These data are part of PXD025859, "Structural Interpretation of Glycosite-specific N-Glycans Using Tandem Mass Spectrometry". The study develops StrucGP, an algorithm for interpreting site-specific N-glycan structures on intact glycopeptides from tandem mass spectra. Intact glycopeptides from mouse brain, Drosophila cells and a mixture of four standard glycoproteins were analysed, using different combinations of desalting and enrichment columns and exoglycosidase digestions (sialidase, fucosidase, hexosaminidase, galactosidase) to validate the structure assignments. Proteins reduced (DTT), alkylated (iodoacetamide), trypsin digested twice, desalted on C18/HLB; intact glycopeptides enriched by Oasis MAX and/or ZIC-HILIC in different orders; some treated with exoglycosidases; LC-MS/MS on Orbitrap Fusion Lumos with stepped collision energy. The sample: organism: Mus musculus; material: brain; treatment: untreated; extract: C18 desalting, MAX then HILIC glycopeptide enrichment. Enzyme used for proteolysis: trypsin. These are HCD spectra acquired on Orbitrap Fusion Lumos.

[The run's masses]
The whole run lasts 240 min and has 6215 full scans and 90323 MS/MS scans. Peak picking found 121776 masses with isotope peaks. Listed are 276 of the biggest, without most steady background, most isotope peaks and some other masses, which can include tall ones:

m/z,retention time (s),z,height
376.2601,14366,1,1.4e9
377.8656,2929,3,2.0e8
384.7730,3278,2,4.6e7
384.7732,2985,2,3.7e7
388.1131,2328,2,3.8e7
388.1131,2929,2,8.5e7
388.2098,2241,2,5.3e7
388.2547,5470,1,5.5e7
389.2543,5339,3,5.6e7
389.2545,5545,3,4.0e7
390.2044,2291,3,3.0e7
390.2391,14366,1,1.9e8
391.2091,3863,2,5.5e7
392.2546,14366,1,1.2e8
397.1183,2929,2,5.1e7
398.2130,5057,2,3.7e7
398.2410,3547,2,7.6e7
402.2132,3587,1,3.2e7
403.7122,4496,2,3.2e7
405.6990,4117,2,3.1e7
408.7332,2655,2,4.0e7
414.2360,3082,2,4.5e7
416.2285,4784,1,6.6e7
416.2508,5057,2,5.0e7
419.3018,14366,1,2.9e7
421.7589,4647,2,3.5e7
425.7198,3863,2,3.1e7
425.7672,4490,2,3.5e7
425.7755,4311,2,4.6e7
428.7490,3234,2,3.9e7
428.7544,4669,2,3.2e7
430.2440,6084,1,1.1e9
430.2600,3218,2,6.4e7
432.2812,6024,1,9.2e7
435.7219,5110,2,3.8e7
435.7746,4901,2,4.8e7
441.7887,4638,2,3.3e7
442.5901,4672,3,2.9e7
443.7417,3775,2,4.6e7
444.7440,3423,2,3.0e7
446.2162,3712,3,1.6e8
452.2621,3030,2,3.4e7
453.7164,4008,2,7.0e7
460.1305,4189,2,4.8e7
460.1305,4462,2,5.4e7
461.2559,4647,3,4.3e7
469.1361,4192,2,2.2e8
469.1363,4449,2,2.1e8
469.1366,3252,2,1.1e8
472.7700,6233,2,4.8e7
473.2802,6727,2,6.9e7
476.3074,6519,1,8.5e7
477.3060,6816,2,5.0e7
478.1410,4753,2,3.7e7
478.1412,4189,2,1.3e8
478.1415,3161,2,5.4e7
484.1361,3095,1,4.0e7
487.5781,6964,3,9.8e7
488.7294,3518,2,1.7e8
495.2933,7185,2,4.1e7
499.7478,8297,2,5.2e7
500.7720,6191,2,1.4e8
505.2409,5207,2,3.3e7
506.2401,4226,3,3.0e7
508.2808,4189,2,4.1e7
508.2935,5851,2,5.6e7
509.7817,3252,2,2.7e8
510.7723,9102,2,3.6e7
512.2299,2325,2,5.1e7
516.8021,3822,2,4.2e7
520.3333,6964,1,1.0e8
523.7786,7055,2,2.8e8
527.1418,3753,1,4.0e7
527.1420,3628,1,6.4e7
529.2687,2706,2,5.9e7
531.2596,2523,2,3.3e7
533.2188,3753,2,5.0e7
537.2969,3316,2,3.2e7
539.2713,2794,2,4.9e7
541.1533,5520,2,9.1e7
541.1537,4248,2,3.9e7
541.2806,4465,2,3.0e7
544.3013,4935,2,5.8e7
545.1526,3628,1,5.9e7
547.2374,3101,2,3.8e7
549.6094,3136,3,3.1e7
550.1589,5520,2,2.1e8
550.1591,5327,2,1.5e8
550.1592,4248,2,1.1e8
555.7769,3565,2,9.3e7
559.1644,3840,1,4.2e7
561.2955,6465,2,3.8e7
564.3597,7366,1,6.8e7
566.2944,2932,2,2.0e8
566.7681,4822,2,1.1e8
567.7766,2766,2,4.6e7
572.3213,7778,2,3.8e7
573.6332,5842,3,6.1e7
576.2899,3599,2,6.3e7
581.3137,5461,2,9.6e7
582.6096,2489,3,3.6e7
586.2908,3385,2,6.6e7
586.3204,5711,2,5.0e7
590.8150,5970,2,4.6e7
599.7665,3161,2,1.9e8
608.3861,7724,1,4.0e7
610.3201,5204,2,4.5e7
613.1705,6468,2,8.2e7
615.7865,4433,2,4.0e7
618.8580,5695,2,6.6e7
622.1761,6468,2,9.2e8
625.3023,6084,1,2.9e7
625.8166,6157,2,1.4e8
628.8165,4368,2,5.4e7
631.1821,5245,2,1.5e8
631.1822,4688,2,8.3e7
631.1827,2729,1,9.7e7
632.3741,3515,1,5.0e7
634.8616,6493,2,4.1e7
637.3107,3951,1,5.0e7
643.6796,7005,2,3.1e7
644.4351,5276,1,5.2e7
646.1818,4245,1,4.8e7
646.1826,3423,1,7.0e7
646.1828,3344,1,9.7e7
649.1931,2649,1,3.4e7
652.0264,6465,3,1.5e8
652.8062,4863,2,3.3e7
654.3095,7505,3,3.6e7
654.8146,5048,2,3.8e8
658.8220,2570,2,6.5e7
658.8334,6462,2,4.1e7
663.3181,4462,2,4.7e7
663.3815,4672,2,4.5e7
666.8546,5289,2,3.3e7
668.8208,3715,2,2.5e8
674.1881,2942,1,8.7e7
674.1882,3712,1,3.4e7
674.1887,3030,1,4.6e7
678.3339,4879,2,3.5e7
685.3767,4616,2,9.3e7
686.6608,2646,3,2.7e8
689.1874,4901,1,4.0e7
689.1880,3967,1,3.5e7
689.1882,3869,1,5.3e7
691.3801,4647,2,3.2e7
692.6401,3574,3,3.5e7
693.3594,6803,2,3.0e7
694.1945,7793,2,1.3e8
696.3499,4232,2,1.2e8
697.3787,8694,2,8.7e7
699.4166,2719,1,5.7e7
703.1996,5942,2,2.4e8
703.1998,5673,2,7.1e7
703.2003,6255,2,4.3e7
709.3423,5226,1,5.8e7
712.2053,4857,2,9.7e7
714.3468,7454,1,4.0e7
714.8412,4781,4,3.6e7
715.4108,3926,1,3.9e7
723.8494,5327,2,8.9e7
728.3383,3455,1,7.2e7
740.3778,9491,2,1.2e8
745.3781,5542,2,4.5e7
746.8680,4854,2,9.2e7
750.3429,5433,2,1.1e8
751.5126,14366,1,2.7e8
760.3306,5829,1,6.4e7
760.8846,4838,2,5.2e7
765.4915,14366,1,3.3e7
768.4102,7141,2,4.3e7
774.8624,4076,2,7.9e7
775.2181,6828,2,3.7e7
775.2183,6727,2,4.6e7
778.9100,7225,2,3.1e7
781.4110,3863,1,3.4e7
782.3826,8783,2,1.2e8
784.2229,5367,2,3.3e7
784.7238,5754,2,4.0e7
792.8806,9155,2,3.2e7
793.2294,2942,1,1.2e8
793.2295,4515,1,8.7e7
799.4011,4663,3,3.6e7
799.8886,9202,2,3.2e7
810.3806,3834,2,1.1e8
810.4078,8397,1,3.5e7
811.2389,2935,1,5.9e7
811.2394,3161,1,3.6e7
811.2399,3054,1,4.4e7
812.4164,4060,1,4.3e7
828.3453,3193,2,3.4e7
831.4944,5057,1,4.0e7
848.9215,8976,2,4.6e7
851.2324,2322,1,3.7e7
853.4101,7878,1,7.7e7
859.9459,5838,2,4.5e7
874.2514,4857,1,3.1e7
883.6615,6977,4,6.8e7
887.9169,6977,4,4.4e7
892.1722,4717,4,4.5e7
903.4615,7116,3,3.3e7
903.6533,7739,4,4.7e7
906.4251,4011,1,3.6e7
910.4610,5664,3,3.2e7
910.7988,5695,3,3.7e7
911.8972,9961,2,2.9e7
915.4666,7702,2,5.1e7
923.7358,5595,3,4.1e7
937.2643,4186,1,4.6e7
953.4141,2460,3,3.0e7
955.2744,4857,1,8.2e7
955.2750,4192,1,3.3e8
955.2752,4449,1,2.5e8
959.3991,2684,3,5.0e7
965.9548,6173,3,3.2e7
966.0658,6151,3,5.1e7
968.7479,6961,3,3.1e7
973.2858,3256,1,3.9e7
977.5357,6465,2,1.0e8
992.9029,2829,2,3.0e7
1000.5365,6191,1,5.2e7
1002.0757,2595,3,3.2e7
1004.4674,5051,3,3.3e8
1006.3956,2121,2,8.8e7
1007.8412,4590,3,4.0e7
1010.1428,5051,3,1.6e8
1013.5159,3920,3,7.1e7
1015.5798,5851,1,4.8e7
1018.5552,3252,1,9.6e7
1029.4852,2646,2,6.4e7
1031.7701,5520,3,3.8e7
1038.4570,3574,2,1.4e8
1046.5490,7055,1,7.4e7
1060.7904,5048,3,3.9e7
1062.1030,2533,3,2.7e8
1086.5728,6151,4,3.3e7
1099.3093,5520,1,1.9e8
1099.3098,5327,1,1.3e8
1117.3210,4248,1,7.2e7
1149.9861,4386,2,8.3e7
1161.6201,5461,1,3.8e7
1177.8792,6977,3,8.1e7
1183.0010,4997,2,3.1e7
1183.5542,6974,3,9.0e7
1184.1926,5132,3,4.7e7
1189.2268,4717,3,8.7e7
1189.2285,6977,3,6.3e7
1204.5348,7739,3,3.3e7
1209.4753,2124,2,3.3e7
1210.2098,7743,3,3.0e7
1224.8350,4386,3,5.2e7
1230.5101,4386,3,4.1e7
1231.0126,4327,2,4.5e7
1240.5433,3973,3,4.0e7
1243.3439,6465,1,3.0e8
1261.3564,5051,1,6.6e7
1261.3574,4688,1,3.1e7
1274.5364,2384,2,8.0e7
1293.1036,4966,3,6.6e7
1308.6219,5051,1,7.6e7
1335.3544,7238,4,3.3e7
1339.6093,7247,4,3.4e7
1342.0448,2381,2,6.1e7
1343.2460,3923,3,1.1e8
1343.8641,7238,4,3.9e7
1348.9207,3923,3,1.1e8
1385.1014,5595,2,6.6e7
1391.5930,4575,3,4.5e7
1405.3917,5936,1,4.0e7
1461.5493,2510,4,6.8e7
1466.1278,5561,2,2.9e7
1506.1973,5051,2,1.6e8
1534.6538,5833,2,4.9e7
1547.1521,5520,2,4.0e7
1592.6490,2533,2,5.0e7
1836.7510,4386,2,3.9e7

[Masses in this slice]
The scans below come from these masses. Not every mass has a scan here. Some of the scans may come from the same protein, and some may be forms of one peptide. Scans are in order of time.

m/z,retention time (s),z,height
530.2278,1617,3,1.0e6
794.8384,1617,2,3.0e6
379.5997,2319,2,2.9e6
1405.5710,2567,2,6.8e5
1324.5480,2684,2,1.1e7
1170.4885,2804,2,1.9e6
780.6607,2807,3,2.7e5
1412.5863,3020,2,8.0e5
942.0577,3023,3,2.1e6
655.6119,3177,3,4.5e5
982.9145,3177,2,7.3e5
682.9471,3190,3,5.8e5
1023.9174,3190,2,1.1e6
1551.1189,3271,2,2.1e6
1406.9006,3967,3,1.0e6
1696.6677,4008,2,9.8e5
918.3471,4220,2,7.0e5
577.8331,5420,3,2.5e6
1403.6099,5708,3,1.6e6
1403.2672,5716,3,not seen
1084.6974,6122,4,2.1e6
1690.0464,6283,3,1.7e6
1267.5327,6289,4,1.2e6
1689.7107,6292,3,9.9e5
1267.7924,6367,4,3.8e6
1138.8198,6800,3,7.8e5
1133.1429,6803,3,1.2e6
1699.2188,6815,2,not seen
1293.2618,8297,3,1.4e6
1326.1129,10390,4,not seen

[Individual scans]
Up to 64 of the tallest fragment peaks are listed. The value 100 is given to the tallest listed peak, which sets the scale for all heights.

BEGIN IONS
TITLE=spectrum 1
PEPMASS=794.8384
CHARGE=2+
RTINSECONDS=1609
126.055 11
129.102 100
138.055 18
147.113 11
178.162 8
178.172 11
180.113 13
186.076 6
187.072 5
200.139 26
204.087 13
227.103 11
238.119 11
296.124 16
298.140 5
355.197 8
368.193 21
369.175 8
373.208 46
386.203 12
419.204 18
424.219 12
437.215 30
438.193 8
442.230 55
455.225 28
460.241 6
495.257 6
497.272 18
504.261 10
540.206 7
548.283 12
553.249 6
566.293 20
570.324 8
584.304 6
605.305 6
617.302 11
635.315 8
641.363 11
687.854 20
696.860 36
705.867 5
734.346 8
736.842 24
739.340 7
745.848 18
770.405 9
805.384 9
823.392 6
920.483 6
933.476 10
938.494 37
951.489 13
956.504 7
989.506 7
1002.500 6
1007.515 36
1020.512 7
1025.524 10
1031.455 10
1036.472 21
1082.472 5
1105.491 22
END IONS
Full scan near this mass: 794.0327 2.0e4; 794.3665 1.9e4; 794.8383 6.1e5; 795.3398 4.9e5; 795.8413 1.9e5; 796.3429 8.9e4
Possible sequences:
#1 EGAKS(+79.97)PAEAKS(+79.97)PEK, probability 99%
From: Neurofilament heavy polypeptide (Nefh, P19246)
What each peak is: y(1) = 147.113 | y(3) = 373.208 | y(4) = 540.206 | y(6) = 739.340 | y(9) = 1036.472 | b(2) = 187.072 | b(4) = 386.203 | y(1)-H2O = 129.102 | y(3)-H2O = 355.197 | y(4)-H3PO4 = 442.230 | y(5)-H3PO4 = 570.324 | y(6)-H3PO4 = 641.363 | y(7)-H3PO4 = 770.405 | y(9)-H3PO4 = 938.494 | y(10)-H3PO4 = 1105.491 | y(10)-H3PO4 2+ = 553.249 | y(11)-H3PO4 2+ = 617.302 | b(4)-H2O = 368.193 | b(4)-NH3 = 369.175 | b(5)-H3PO4 = 455.225 | b(9)-H3PO4 = 823.392 | b(10)-H3PO4 = 951.489 | b(10)-H2O = 1031.455 | precursor-H3PO4 2+ = 745.848 | int(PAE) = 298.140 | int(PAEAK) = 497.272

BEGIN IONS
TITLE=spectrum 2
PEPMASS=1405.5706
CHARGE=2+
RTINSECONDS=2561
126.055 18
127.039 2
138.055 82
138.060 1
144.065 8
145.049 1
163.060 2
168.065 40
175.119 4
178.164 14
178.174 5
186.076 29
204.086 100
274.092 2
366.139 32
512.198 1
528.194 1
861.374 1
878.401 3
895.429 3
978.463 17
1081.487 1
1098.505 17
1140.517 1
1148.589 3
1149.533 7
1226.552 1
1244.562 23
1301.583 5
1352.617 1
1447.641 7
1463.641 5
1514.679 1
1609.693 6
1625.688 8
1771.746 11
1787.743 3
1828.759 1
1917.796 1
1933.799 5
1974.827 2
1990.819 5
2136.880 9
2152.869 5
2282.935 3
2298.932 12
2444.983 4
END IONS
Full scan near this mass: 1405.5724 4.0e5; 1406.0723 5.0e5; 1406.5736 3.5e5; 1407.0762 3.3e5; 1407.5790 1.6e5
Possible sequences: no confident match

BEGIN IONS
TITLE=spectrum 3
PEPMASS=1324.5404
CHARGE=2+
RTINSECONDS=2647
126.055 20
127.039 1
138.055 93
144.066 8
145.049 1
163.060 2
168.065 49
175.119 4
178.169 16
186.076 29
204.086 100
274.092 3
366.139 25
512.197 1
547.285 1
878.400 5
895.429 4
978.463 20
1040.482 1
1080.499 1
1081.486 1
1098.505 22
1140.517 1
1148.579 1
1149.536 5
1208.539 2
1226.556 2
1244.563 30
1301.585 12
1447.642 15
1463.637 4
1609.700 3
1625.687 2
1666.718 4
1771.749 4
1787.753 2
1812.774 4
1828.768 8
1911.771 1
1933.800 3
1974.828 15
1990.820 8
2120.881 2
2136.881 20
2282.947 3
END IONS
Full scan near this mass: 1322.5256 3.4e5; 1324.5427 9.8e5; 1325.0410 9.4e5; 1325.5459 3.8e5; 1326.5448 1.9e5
Possible sequences:
#1 SFNATAER plus an N-glycan near 1753 Da; its composition is open, probability 90%
From: Neural cell adhesion molecule 2 (Ncam2, O35136)
What each peak is: y(1) = 175.119 | y(5) = 547.285 | HexNAc fragment = 138.055 | HexNAc fragment = 144.066 | HexNAc-2H2O = 168.065 | HexNAc-H2O = 186.076 | HexNAc = 204.086 | HexHexNAc = 366.139 | HexHexNAcFuc = 512.197 | Y0 = 895.429 | Y1 = 1098.505 | Y1+Fuc = 1244.563 | Y2 = 1301.585 | Y2+Fuc = 1447.642 | Y3 = 1463.637 | Y4 = 1625.687 | Y5 = 1787.753

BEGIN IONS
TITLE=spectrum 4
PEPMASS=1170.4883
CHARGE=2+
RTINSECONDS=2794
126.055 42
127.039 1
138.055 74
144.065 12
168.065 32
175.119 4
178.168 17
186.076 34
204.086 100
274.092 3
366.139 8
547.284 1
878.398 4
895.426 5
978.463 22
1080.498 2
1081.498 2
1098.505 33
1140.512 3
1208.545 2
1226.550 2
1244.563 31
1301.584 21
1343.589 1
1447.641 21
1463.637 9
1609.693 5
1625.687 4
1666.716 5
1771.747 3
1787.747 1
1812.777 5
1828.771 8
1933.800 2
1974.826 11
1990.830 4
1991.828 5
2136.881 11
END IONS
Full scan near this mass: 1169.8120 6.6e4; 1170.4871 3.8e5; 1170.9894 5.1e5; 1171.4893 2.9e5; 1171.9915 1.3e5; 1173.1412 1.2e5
Possible sequences:
#1 SFN(+1444.53)ATAER, probability 90%
From: Neural cell adhesion molecule 2 (Ncam2, O35136)
What each peak is: y(1) = 175.119 | y(5) = 547.284 | HexNAc fragment = 138.055 | HexNAc fragment = 144.065 | HexNAc-2H2O = 168.065 | HexNAc-H2O = 186.076 | HexNAc = 204.086 | HexHexNAc = 366.139 | Y0 = 895.426 | Y1 = 1098.505 | Y1+Fuc = 1244.563 | Y2 = 1301.584 | Y2+Fuc = 1447.641 | Y3 = 1463.637 | Y4 = 1625.687 | Y5 = 1787.747

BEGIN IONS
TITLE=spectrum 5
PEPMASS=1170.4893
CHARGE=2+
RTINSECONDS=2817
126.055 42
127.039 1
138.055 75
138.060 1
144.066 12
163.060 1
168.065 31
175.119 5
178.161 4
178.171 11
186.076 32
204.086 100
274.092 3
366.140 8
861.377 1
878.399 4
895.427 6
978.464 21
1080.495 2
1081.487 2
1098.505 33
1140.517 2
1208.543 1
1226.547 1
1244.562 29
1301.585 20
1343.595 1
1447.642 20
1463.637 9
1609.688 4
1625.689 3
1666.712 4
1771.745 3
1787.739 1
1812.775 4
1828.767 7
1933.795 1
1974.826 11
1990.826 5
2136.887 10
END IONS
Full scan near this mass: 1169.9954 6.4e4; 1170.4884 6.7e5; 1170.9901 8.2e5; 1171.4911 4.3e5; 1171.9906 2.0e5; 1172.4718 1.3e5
Possible sequences: no reliable match

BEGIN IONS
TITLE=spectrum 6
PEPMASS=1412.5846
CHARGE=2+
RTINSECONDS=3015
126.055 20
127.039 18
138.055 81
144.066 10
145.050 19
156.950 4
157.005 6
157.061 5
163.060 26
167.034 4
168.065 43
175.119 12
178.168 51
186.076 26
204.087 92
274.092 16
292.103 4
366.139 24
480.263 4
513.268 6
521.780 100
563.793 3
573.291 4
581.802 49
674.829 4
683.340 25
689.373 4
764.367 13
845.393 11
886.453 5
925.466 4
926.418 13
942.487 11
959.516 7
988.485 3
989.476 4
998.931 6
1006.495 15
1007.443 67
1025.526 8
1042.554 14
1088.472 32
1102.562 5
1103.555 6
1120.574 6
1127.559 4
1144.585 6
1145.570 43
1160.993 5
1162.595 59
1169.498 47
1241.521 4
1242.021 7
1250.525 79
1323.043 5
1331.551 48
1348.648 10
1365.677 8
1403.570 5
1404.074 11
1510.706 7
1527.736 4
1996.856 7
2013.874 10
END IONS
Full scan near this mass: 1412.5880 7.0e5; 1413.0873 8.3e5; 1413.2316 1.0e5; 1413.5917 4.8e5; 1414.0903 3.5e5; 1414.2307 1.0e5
Possible sequences:
#1 RNWTINR, glycosylated (about 1865 Da of glycan, composition uncertain), probability 90%
From: Cadherin-2 (Cdh2, P15116)
What each peak is: y(1) = 175.119 | y(5) = 689.373 | HexNAc fragment = 138.055 | HexNAc fragment = 144.066 | HexNAc-2H2O = 168.065 | HexNAc-H2O = 186.076 | HexNAc = 204.087 | HexHexNAc = 366.139 | Y0 2+ = 480.263 | Y1 2+ = 581.802 | Y2 2+ = 683.340 | Y3 2+ = 764.367 | Y4 2+ = 845.393 | Y5 2+ = 926.418 | Y0 = 959.516 | Y1 = 1162.595 | Y2 = 1365.677 | Y3 = 1527.736

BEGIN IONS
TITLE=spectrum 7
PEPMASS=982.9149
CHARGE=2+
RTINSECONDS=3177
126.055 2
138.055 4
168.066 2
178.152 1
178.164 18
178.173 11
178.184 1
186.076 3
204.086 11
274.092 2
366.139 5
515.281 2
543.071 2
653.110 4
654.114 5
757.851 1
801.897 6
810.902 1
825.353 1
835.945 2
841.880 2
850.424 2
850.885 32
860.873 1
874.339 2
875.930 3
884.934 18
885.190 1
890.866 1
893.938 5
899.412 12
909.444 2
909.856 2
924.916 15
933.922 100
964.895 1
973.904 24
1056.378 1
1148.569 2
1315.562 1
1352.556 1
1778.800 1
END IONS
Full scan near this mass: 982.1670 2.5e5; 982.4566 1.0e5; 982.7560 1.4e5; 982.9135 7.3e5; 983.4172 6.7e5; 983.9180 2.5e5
Possible sequences:
#1 S(+79.97)PGEAKS(+79.97)PAAVKS(+79.97)PAEAK, probability 99%
From: Neurofilament heavy polypeptide (Nefh, P19246)
What each peak is: y(5) = 515.281 | y(8) = 909.444 | y(11) = 1148.569 | y(12) = 1315.562 | y(14) 2+ = 757.851 | y(16) 2+ = 850.885 | y(17) 2+ = 899.412 | b(10) = 1056.378 | b(16) 2+ = 874.339 | b(17) 2+ = 909.856 | y(16)-H3PO4 2+ = 801.897 | y(16)-H2O 2+ = 841.880 | y(17)-H3PO4 2+ = 850.424 | b(13)-H3PO4 = 1352.556 | b(16)-H3PO4 2+ = 825.353 | b(17)-H3PO4 2+ = 860.873 | precursor-H3PO4 2+ = 933.922 | precursor-H2O 2+ = 973.904

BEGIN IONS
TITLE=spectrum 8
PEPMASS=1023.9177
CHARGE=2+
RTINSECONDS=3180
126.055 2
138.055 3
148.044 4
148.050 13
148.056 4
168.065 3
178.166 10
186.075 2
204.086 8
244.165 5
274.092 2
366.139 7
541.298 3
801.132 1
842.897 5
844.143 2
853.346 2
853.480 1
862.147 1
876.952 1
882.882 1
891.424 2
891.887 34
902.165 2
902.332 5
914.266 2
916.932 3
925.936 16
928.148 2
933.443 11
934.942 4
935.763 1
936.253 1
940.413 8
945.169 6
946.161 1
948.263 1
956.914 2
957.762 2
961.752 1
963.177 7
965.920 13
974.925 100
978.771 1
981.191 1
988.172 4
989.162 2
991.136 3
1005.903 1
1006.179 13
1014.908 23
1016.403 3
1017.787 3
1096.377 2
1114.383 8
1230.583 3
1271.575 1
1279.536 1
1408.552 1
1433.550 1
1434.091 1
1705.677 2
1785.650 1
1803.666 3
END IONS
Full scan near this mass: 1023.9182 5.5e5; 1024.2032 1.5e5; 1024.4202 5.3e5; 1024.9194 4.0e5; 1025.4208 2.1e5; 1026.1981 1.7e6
Possible sequences:
#1 S(+79.97)PGEAKS(+79.97)PAEPKS(+79.97)PAEPK, probability 85%
From: Neurofilament heavy polypeptide (Nefh, P19246)
What each peak is: y(2) = 244.165 | y(5) = 541.298 | y(8) = 933.443 | y(11) = 1230.583 | y(16) 2+ = 891.887 | y(17) 2+ = 940.413 | b(10) = 1114.383 | b(16) = 1803.666 | b(16) 2+ = 902.332 | y(16)-H3PO4 2+ = 842.897 | y(16)-H2O 2+ = 882.882 | y(17)-H3PO4 2+ = 891.424 | b(10)-H3PO4 = 1016.403 | b(10)-H2O = 1096.377 | b(13)-H3PO4 = 1408.552 | b(16)-H3PO4 = 1705.677 | b(16)-H2O = 1785.650 | b(16)-H3PO4 2+ = 853.346 | precursor-H3PO4 2+ = 974.925 | precursor-H2O 2+ = 1014.908

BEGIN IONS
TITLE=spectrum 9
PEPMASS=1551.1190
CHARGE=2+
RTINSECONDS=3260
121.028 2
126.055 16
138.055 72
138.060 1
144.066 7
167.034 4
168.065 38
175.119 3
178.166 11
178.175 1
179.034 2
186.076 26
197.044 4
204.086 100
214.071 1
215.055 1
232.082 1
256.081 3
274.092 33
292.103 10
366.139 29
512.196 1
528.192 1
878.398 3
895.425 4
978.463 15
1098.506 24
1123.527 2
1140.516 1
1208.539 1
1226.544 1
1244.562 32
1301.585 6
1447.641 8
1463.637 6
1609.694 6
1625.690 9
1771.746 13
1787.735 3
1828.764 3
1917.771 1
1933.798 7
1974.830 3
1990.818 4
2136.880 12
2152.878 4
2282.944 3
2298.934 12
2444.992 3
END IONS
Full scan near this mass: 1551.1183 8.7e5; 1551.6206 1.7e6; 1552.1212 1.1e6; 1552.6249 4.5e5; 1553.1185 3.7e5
Possible sequences: no peptide assigned

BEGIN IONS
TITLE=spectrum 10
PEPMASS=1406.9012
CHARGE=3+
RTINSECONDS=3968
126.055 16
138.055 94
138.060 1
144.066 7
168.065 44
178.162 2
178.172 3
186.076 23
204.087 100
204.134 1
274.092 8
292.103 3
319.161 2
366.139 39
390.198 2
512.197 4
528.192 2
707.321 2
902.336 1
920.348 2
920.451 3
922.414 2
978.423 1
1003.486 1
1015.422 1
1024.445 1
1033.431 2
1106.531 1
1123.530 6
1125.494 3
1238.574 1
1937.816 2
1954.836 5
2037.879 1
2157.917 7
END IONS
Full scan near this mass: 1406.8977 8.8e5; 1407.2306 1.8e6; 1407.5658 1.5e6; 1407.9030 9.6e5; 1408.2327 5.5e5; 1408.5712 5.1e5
Possible sequences: unassigned

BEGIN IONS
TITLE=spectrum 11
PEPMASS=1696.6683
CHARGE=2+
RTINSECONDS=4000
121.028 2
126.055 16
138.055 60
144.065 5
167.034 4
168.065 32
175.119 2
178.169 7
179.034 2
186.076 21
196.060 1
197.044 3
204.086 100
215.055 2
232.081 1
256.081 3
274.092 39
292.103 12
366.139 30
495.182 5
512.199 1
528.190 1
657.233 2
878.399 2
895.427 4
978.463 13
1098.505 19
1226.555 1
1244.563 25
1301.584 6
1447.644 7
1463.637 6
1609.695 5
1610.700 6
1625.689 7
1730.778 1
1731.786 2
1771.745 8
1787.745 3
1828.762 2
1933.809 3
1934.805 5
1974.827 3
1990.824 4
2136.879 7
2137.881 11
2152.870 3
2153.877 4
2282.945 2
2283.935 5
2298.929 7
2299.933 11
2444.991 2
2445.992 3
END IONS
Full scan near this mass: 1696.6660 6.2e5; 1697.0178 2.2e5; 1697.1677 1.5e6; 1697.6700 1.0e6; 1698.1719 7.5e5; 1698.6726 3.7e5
Possible sequences: unidentified

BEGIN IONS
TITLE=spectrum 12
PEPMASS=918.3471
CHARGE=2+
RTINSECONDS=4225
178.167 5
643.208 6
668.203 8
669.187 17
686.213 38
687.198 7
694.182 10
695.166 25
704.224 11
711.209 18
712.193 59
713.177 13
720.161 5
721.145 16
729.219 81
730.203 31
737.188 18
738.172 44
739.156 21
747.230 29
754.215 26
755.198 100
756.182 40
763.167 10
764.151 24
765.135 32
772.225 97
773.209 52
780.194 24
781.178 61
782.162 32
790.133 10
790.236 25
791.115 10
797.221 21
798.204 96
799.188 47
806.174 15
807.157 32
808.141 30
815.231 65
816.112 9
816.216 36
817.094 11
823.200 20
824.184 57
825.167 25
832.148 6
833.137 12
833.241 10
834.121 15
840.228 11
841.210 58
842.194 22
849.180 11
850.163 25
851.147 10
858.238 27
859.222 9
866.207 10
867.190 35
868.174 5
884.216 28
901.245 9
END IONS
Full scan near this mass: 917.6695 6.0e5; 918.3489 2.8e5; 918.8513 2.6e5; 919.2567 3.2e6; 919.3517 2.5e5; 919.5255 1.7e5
Possible sequences:
#1 DEDDDEEEEEEEPVK, probability 60%
From: Nucleolin (Ncl, P09405), if the peptide is right
What each peak is: -

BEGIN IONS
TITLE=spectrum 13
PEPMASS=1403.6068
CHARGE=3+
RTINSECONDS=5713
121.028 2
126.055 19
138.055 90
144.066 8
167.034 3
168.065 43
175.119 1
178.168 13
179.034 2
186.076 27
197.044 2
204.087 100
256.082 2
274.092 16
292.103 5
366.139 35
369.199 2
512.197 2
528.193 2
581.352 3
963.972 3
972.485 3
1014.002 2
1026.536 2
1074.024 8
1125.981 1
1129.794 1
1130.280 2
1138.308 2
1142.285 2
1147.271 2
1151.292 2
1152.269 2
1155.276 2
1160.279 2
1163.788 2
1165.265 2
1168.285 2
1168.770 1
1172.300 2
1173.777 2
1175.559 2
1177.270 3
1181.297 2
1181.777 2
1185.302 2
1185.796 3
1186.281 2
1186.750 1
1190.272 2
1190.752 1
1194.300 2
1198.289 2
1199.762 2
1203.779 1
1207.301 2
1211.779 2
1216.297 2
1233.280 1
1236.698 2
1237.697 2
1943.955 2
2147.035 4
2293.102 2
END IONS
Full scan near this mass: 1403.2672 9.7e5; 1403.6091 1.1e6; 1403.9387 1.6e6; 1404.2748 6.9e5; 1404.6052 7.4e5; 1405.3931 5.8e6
Possible sequences:
#1 TQLTC(+57.02)SLN(+2262.81)SSGVDIVGHR picked at isotope +2, probability 90%
From: Basigin (Bsg, P18572)
What each peak is: y(1) = 175.119 | y(3) = 369.199 | y(5) = 581.352 | y(10) = 1026.536 | HexNAc fragment = 138.055 | HexNAc fragment = 144.066 | HexNAc-2H2O = 168.065 | HexNAc-H2O = 186.076 | HexNAc = 204.087 | NeuAc-H2O = 274.092 | NeuAc = 292.103 | HexHexNAc = 366.139 | HexHexNAcFuc = 512.197 | Hex2HexNAc = 528.193 | Y0 2+ = 972.485 | Y1 2+ = 1074.024 | Y2 2+ = 1175.559 | Y0 = 1943.955 | Y1 = 2147.035 | Y1+Fuc = 2293.102

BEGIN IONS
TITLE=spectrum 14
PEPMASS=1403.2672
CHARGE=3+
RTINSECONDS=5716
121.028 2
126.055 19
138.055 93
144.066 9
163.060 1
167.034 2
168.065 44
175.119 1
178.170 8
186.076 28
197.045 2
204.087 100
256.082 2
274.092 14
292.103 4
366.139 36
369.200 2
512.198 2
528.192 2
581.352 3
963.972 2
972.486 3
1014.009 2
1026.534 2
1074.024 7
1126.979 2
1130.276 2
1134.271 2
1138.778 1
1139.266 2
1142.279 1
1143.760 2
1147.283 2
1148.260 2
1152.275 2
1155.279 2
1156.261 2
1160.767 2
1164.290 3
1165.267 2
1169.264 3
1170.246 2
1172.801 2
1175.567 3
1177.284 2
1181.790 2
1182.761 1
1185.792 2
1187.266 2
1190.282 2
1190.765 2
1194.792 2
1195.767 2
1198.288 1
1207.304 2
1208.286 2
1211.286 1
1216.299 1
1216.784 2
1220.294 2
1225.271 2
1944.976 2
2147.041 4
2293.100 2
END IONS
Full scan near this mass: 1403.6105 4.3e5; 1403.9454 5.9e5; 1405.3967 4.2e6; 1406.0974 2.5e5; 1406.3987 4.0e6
Possible sequences:
#1 TQLTC(+57.02)SLN(+2262.81)SSGVDIVGHR picked at isotope +1, probability 90%
From: Basigin (Bsg, P18572)
What each peak is: y(1) = 175.119 | y(3) = 369.200 | y(5) = 581.352 | y(10) = 1026.534 | HexNAc fragment = 138.055 | HexNAc fragment = 144.066 | HexNAc-2H2O = 168.065 | HexNAc-H2O = 186.076 | HexNAc = 204.087 | NeuAc-H2O = 274.092 | NeuAc = 292.103 | HexHexNAc = 366.139 | HexHexNAcFuc = 512.198 | Hex2HexNAc = 528.192 | Y0 2+ = 972.486 | Y1 2+ = 1074.024 | Y2 2+ = 1175.567 | Y1 = 2147.041 | Y1+Fuc = 2293.100

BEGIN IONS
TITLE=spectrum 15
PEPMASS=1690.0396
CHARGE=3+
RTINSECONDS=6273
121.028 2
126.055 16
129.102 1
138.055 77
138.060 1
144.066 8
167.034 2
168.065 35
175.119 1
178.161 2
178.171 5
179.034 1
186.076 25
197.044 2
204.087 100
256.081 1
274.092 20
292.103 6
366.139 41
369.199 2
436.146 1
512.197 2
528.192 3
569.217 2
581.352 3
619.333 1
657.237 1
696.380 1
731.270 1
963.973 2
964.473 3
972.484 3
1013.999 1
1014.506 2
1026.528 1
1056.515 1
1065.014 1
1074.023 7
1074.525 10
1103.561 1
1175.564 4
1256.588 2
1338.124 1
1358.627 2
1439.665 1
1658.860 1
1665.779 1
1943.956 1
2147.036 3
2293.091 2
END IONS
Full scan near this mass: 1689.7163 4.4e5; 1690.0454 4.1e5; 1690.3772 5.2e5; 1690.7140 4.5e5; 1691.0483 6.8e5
Possible sequences:
#1 TQLTC(+57.02)SLN(+3122.12)SSGVDIVGHR picked at isotope +2, probability 90%
From: Basigin (Bsg, P18572)
What each peak is: y(1) = 175.119 | y(3) = 369.199 | y(5) = 581.352 | y(6) = 696.380 | y(10) = 1026.528 | HexNAc fragment = 138.055 | HexNAc fragment = 144.066 | HexNAc-2H2O = 168.065 | HexNAc-H2O = 186.076 | HexNAc = 204.087 | NeuAc-H2O = 274.092 | NeuAc = 292.103 | HexHexNAc = 366.139 | HexHexNAcFuc = 512.197 | Hex2HexNAc = 528.192 | HexHexNAcNeuAc = 657.237 | Y0 2+ = 972.484 | Y1 2+ = 1074.023 | Y2 2+ = 1175.564 | Y3 2+ = 1256.588 | Y0 = 1943.956 | Y1 = 2147.036 | Y1+Fuc = 2293.091 | Y1 2+ 13C = 1074.525

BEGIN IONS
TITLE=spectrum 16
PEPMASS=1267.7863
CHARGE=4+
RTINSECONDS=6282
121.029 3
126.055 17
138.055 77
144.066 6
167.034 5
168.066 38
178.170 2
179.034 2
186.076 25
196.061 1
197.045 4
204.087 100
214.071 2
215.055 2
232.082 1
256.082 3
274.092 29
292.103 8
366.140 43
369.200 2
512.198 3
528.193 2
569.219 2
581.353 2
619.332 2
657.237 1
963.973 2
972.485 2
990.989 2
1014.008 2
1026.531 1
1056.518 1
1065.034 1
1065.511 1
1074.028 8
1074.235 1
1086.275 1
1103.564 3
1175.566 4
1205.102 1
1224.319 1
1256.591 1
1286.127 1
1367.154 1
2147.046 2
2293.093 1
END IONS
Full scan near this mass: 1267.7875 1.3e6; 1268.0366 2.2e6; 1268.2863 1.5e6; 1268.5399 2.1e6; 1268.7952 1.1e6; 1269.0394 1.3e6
Possible sequences: no reliable match

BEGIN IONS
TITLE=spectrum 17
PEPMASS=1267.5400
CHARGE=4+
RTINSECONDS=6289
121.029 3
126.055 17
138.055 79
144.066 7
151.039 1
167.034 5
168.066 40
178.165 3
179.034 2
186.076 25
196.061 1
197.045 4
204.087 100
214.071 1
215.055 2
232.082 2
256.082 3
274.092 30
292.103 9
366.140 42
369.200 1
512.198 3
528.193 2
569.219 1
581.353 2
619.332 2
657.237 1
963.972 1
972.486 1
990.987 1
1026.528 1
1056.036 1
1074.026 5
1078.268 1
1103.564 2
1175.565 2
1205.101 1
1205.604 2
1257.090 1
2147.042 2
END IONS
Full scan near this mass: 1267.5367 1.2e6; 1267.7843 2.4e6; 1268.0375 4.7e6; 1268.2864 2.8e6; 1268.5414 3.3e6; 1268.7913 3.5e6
Possible sequences: no peptide assigned

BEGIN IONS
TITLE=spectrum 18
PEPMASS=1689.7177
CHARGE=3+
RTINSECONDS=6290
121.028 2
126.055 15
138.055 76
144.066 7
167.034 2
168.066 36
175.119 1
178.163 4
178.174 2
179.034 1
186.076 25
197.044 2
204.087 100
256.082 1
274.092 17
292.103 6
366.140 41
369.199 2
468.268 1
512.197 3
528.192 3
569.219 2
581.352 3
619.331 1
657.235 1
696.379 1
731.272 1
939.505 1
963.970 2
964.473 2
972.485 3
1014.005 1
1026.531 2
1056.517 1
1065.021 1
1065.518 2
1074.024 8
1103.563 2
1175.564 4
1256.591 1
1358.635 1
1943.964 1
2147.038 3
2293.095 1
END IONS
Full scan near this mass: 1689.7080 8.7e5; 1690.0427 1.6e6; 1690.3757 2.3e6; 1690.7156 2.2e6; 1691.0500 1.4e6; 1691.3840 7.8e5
Possible sequences:
#1 TQLTC(+57.02)SLNSSGVDIVGHR plus an N-glycan near 3123 Da; its composition is open, probability 90%
From: Basigin (Bsg, P18572)
What each peak is: y(1) = 175.119 | y(3) = 369.199 | y(4) = 468.268 | y(5) = 581.352 | y(6) = 696.379 | y(9) = 939.505 | y(10) = 1026.531 | HexNAc fragment = 138.055 | HexNAc fragment = 144.066 | HexNAc-2H2O = 168.066 | HexNAc-H2O = 186.076 | HexNAc = 204.087 | NeuAc-H2O = 274.092 | NeuAc = 292.103 | HexHexNAc = 366.140 | HexHexNAcFuc = 512.197 | Hex2HexNAc = 528.192 | HexHexNAcNeuAc = 657.235 | Y0 2+ = 972.485 | Y1 2+ = 1074.024 | Y2 2+ = 1175.564 | Y3 2+ = 1256.591 | Y0 = 1943.964 | Y1 = 2147.038 | Y1+Fuc = 2293.095

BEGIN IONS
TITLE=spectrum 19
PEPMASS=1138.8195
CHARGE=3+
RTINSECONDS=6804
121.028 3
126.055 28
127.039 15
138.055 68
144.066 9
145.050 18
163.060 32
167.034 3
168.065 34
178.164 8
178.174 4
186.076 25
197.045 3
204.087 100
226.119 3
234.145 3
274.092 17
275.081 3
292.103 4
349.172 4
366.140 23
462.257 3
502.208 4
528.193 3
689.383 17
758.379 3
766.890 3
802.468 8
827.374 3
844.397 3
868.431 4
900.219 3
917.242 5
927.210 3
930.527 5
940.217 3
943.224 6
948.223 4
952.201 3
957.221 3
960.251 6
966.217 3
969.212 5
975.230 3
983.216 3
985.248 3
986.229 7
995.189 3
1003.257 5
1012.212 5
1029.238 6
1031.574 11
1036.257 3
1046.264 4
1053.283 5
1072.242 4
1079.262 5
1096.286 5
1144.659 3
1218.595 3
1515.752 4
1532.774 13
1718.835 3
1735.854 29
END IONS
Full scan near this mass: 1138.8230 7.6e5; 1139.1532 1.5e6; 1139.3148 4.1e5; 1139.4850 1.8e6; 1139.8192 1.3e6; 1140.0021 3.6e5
Possible sequences:
#1 NC(+57.02)NLTQIGGLIDSK with an N-glycan of about 1882 Da, composition not settled, probability 90%
From: Glutamate receptor ionotropic, kainate 2 (Grik2, P39087) (or a close relative)
What each peak is: y(2) = 234.145 | y(3) = 349.172 | y(4) = 462.257 | y(7) = 689.383 | y(8) = 802.468 | y(9) = 930.527 | y(10) = 1031.574 | y(11) = 1144.659 | b(2) = 275.081 | b(4) = 502.208 | b(7) = 844.397 | b(7)-NH3 = 827.374 | HexNAc fragment = 138.055 | HexNAc fragment = 144.066 | HexNAc-2H2O = 168.065 | HexNAc-H2O = 186.076 | HexNAc = 204.087 | NeuAc-H2O = 274.092 | NeuAc = 292.103 | HexHexNAc = 366.140 | Hex2HexNAc = 528.193 | Y0 2+ = 766.890 | Y1 2+ = 868.431 | Y0 = 1532.774 | Y1 = 1735.854

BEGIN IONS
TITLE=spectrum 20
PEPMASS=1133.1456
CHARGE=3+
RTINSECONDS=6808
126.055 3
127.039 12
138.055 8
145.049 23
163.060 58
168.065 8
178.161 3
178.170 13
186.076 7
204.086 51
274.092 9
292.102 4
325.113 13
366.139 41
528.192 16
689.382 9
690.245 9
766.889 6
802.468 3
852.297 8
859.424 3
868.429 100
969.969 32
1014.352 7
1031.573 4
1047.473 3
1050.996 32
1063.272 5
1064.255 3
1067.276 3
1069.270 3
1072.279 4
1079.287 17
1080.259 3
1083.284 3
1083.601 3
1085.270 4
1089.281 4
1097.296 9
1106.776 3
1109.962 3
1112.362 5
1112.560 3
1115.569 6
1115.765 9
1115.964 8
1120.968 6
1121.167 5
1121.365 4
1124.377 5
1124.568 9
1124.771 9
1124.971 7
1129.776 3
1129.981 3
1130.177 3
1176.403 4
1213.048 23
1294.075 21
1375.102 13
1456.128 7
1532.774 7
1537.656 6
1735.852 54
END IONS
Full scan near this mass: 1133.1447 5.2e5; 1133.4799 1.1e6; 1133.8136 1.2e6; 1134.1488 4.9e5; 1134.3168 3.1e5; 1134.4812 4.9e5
Possible sequences:
#1 NC(+57.02)NLTQIGGLIDSK plus an N-glycan near 1865 Da; its composition is open, probability 90%
From: Glutamate receptor ionotropic, kainate 2 (Grik2, P39087) (or a close relative)
What each peak is: y(7) = 689.382 | y(8) = 802.468 | y(10) = 1031.573 | HexNAc fragment = 138.055 | HexNAc-2H2O = 168.065 | HexNAc-H2O = 186.076 | HexNAc = 204.086 | HexHexNAc = 366.139 | Hex2HexNAc = 528.192 | Y0 2+ = 766.889 | Y1 2+ = 868.429 | Y2 2+ = 969.969 | Y3 2+ = 1050.996 | Y5 2+ = 1213.048 | Y0 = 1532.774 | Y1 = 1735.852

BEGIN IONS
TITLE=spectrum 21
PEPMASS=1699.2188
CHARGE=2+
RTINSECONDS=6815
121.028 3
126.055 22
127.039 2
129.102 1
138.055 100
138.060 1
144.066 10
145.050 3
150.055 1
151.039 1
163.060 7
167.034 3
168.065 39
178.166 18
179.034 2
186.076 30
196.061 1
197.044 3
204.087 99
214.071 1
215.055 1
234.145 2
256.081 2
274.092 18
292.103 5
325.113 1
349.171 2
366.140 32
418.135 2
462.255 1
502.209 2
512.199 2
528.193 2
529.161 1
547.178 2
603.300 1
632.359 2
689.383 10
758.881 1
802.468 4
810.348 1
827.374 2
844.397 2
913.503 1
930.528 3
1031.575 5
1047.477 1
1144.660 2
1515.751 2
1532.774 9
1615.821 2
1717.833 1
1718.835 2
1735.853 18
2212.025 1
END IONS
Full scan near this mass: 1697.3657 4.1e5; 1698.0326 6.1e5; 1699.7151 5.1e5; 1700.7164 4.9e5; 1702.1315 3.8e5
Possible sequences:
#1 NC(+57.02)NLTQIGGLIDSK carrying about 1865 Da of N-glycan of unsettled composition, probability 90%
From: Glutamate receptor ionotropic, kainate 2 (Grik2, P39087) (or a close relative)
What each peak is: y(2) = 234.145 | y(3) = 349.171 | y(4) = 462.255 | y(6) = 632.359 | y(7) = 689.383 | y(8) = 802.468 | y(9) = 930.528 | y(10) = 1031.575 | y(11) = 1144.660 | b(4) = 502.209 | b(7) = 844.397 | y(1)-H2O = 129.102 | y(9)-NH3 = 913.503 | b(7)-NH3 = 827.374 | HexNAc fragment = 138.055 | HexNAc fragment = 144.066 | HexNAc-2H2O = 168.065 | HexNAc-H2O = 186.076 | HexNAc = 204.087 | HexHexNAc = 366.140 | Hex2HexNAc = 528.193 | Y0 = 1532.774 | Y1 = 1735.853

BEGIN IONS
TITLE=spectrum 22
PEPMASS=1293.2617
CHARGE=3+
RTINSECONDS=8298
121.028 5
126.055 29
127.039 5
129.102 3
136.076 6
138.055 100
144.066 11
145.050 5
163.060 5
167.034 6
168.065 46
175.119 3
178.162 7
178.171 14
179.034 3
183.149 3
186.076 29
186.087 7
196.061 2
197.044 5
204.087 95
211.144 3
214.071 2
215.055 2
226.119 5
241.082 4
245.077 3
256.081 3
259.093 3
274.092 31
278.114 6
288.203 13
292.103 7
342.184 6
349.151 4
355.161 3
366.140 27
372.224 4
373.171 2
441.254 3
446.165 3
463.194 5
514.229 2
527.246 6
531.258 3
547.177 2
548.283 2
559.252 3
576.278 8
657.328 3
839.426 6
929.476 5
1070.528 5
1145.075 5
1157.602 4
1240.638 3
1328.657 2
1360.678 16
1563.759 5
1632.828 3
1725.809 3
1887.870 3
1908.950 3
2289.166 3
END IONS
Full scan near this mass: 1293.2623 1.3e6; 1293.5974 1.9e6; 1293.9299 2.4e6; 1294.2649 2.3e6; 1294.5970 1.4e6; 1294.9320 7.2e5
Possible sequences: no peptide assigned

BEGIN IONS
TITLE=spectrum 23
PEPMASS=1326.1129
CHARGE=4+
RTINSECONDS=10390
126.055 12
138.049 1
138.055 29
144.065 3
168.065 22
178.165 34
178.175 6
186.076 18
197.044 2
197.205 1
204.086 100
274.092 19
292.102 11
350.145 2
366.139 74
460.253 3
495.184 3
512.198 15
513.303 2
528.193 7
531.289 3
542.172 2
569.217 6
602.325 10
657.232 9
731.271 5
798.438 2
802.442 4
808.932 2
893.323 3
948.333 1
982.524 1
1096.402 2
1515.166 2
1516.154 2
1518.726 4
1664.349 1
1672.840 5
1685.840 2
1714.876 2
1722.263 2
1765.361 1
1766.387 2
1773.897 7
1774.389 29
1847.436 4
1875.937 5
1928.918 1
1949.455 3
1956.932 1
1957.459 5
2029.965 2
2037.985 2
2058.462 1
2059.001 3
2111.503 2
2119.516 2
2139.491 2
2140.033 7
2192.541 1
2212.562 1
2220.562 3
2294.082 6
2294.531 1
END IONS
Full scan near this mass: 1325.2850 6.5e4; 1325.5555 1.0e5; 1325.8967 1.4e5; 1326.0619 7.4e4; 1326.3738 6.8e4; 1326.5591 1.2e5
Possible sequences: no confident match

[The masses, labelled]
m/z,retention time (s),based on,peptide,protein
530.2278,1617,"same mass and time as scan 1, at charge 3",EGAKS(+79.97)PAEAKS(+79.97)PEK,Nefh
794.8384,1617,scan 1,EGAKS(+79.97)PAEAKS(+79.97)PEK,Nefh
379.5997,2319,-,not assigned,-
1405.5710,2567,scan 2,not assigned,-
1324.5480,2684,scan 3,"SFNATAER, glycosylated (about 1753 Da of glycan, composition uncertain)",Ncam2
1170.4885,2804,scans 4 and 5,SFN(+1444.53)ATAER,Ncam2
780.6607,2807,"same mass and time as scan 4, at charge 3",SFN(+1444.53)ATAER,Ncam2
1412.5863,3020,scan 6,"RNWTINR with an N-glycan of about 1865 Da, composition not settled",Cdh2
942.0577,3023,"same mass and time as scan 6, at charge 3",RNWTINR plus an N-glycan near 1865 Da; its composition is open,Cdh2
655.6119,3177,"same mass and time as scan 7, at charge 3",S(+79.97)PGEAKS(+79.97)PAAVKS(+79.97)PAEAK,Nefh
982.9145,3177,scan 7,S(+79.97)PGEAKS(+79.97)PAAVKS(+79.97)PAEAK,Nefh
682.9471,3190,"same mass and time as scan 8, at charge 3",S(+79.97)PGEAKS(+79.97)PAEPKS(+79.97)PAEPK,Nefh
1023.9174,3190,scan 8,S(+79.97)PGEAKS(+79.97)PAEPKS(+79.97)PAEPK,Nefh
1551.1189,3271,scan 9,not assigned,-
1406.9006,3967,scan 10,not assigned,-
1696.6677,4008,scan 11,not assigned,-
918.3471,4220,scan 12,DEDDDEEEEEEEPVK (uncertain),"Ncl, if the peptide is right"
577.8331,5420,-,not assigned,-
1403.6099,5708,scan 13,TQLTC(+57.02)SLN(+2262.81)SSGVDIVGHR picked at isotope +2,Bsg
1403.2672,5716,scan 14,TQLTC(+57.02)SLN(+2262.81)SSGVDIVGHR picked at isotope +1,Bsg
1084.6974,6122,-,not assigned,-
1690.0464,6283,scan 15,TQLTC(+57.02)SLN(+3122.12)SSGVDIVGHR picked at isotope +2,Bsg
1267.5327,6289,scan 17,not assigned,-
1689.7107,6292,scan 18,"TQLTC(+57.02)SLNSSGVDIVGHR, glycosylated (about 3123 Da of glycan, composition uncertain)",Bsg
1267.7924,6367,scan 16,not assigned,-
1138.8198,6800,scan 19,NC(+57.02)NLTQIGGLIDSK carrying about 1882 Da of N-glycan of unsettled composition,Grik2 (or a close relative)
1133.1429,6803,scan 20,NC(+57.02)NLTQIGGLIDSK plus an N-glycan near 1865 Da; its composition is open,Grik2 (or a close relative)
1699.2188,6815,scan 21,"NC(+57.02)NLTQIGGLIDSK with an N-glycan of about 1865 Da, composition not settled",Grik2 (or a close relative)
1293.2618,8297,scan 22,not assigned,-
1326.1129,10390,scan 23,not assigned,-

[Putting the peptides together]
- Scans 1, 7 and 8: 3 peptides of Neurofilament heavy polypeptide (Nefh, P19246). These scans cover residues 553-570, 715-732 and 779-792 of its 1090 residues.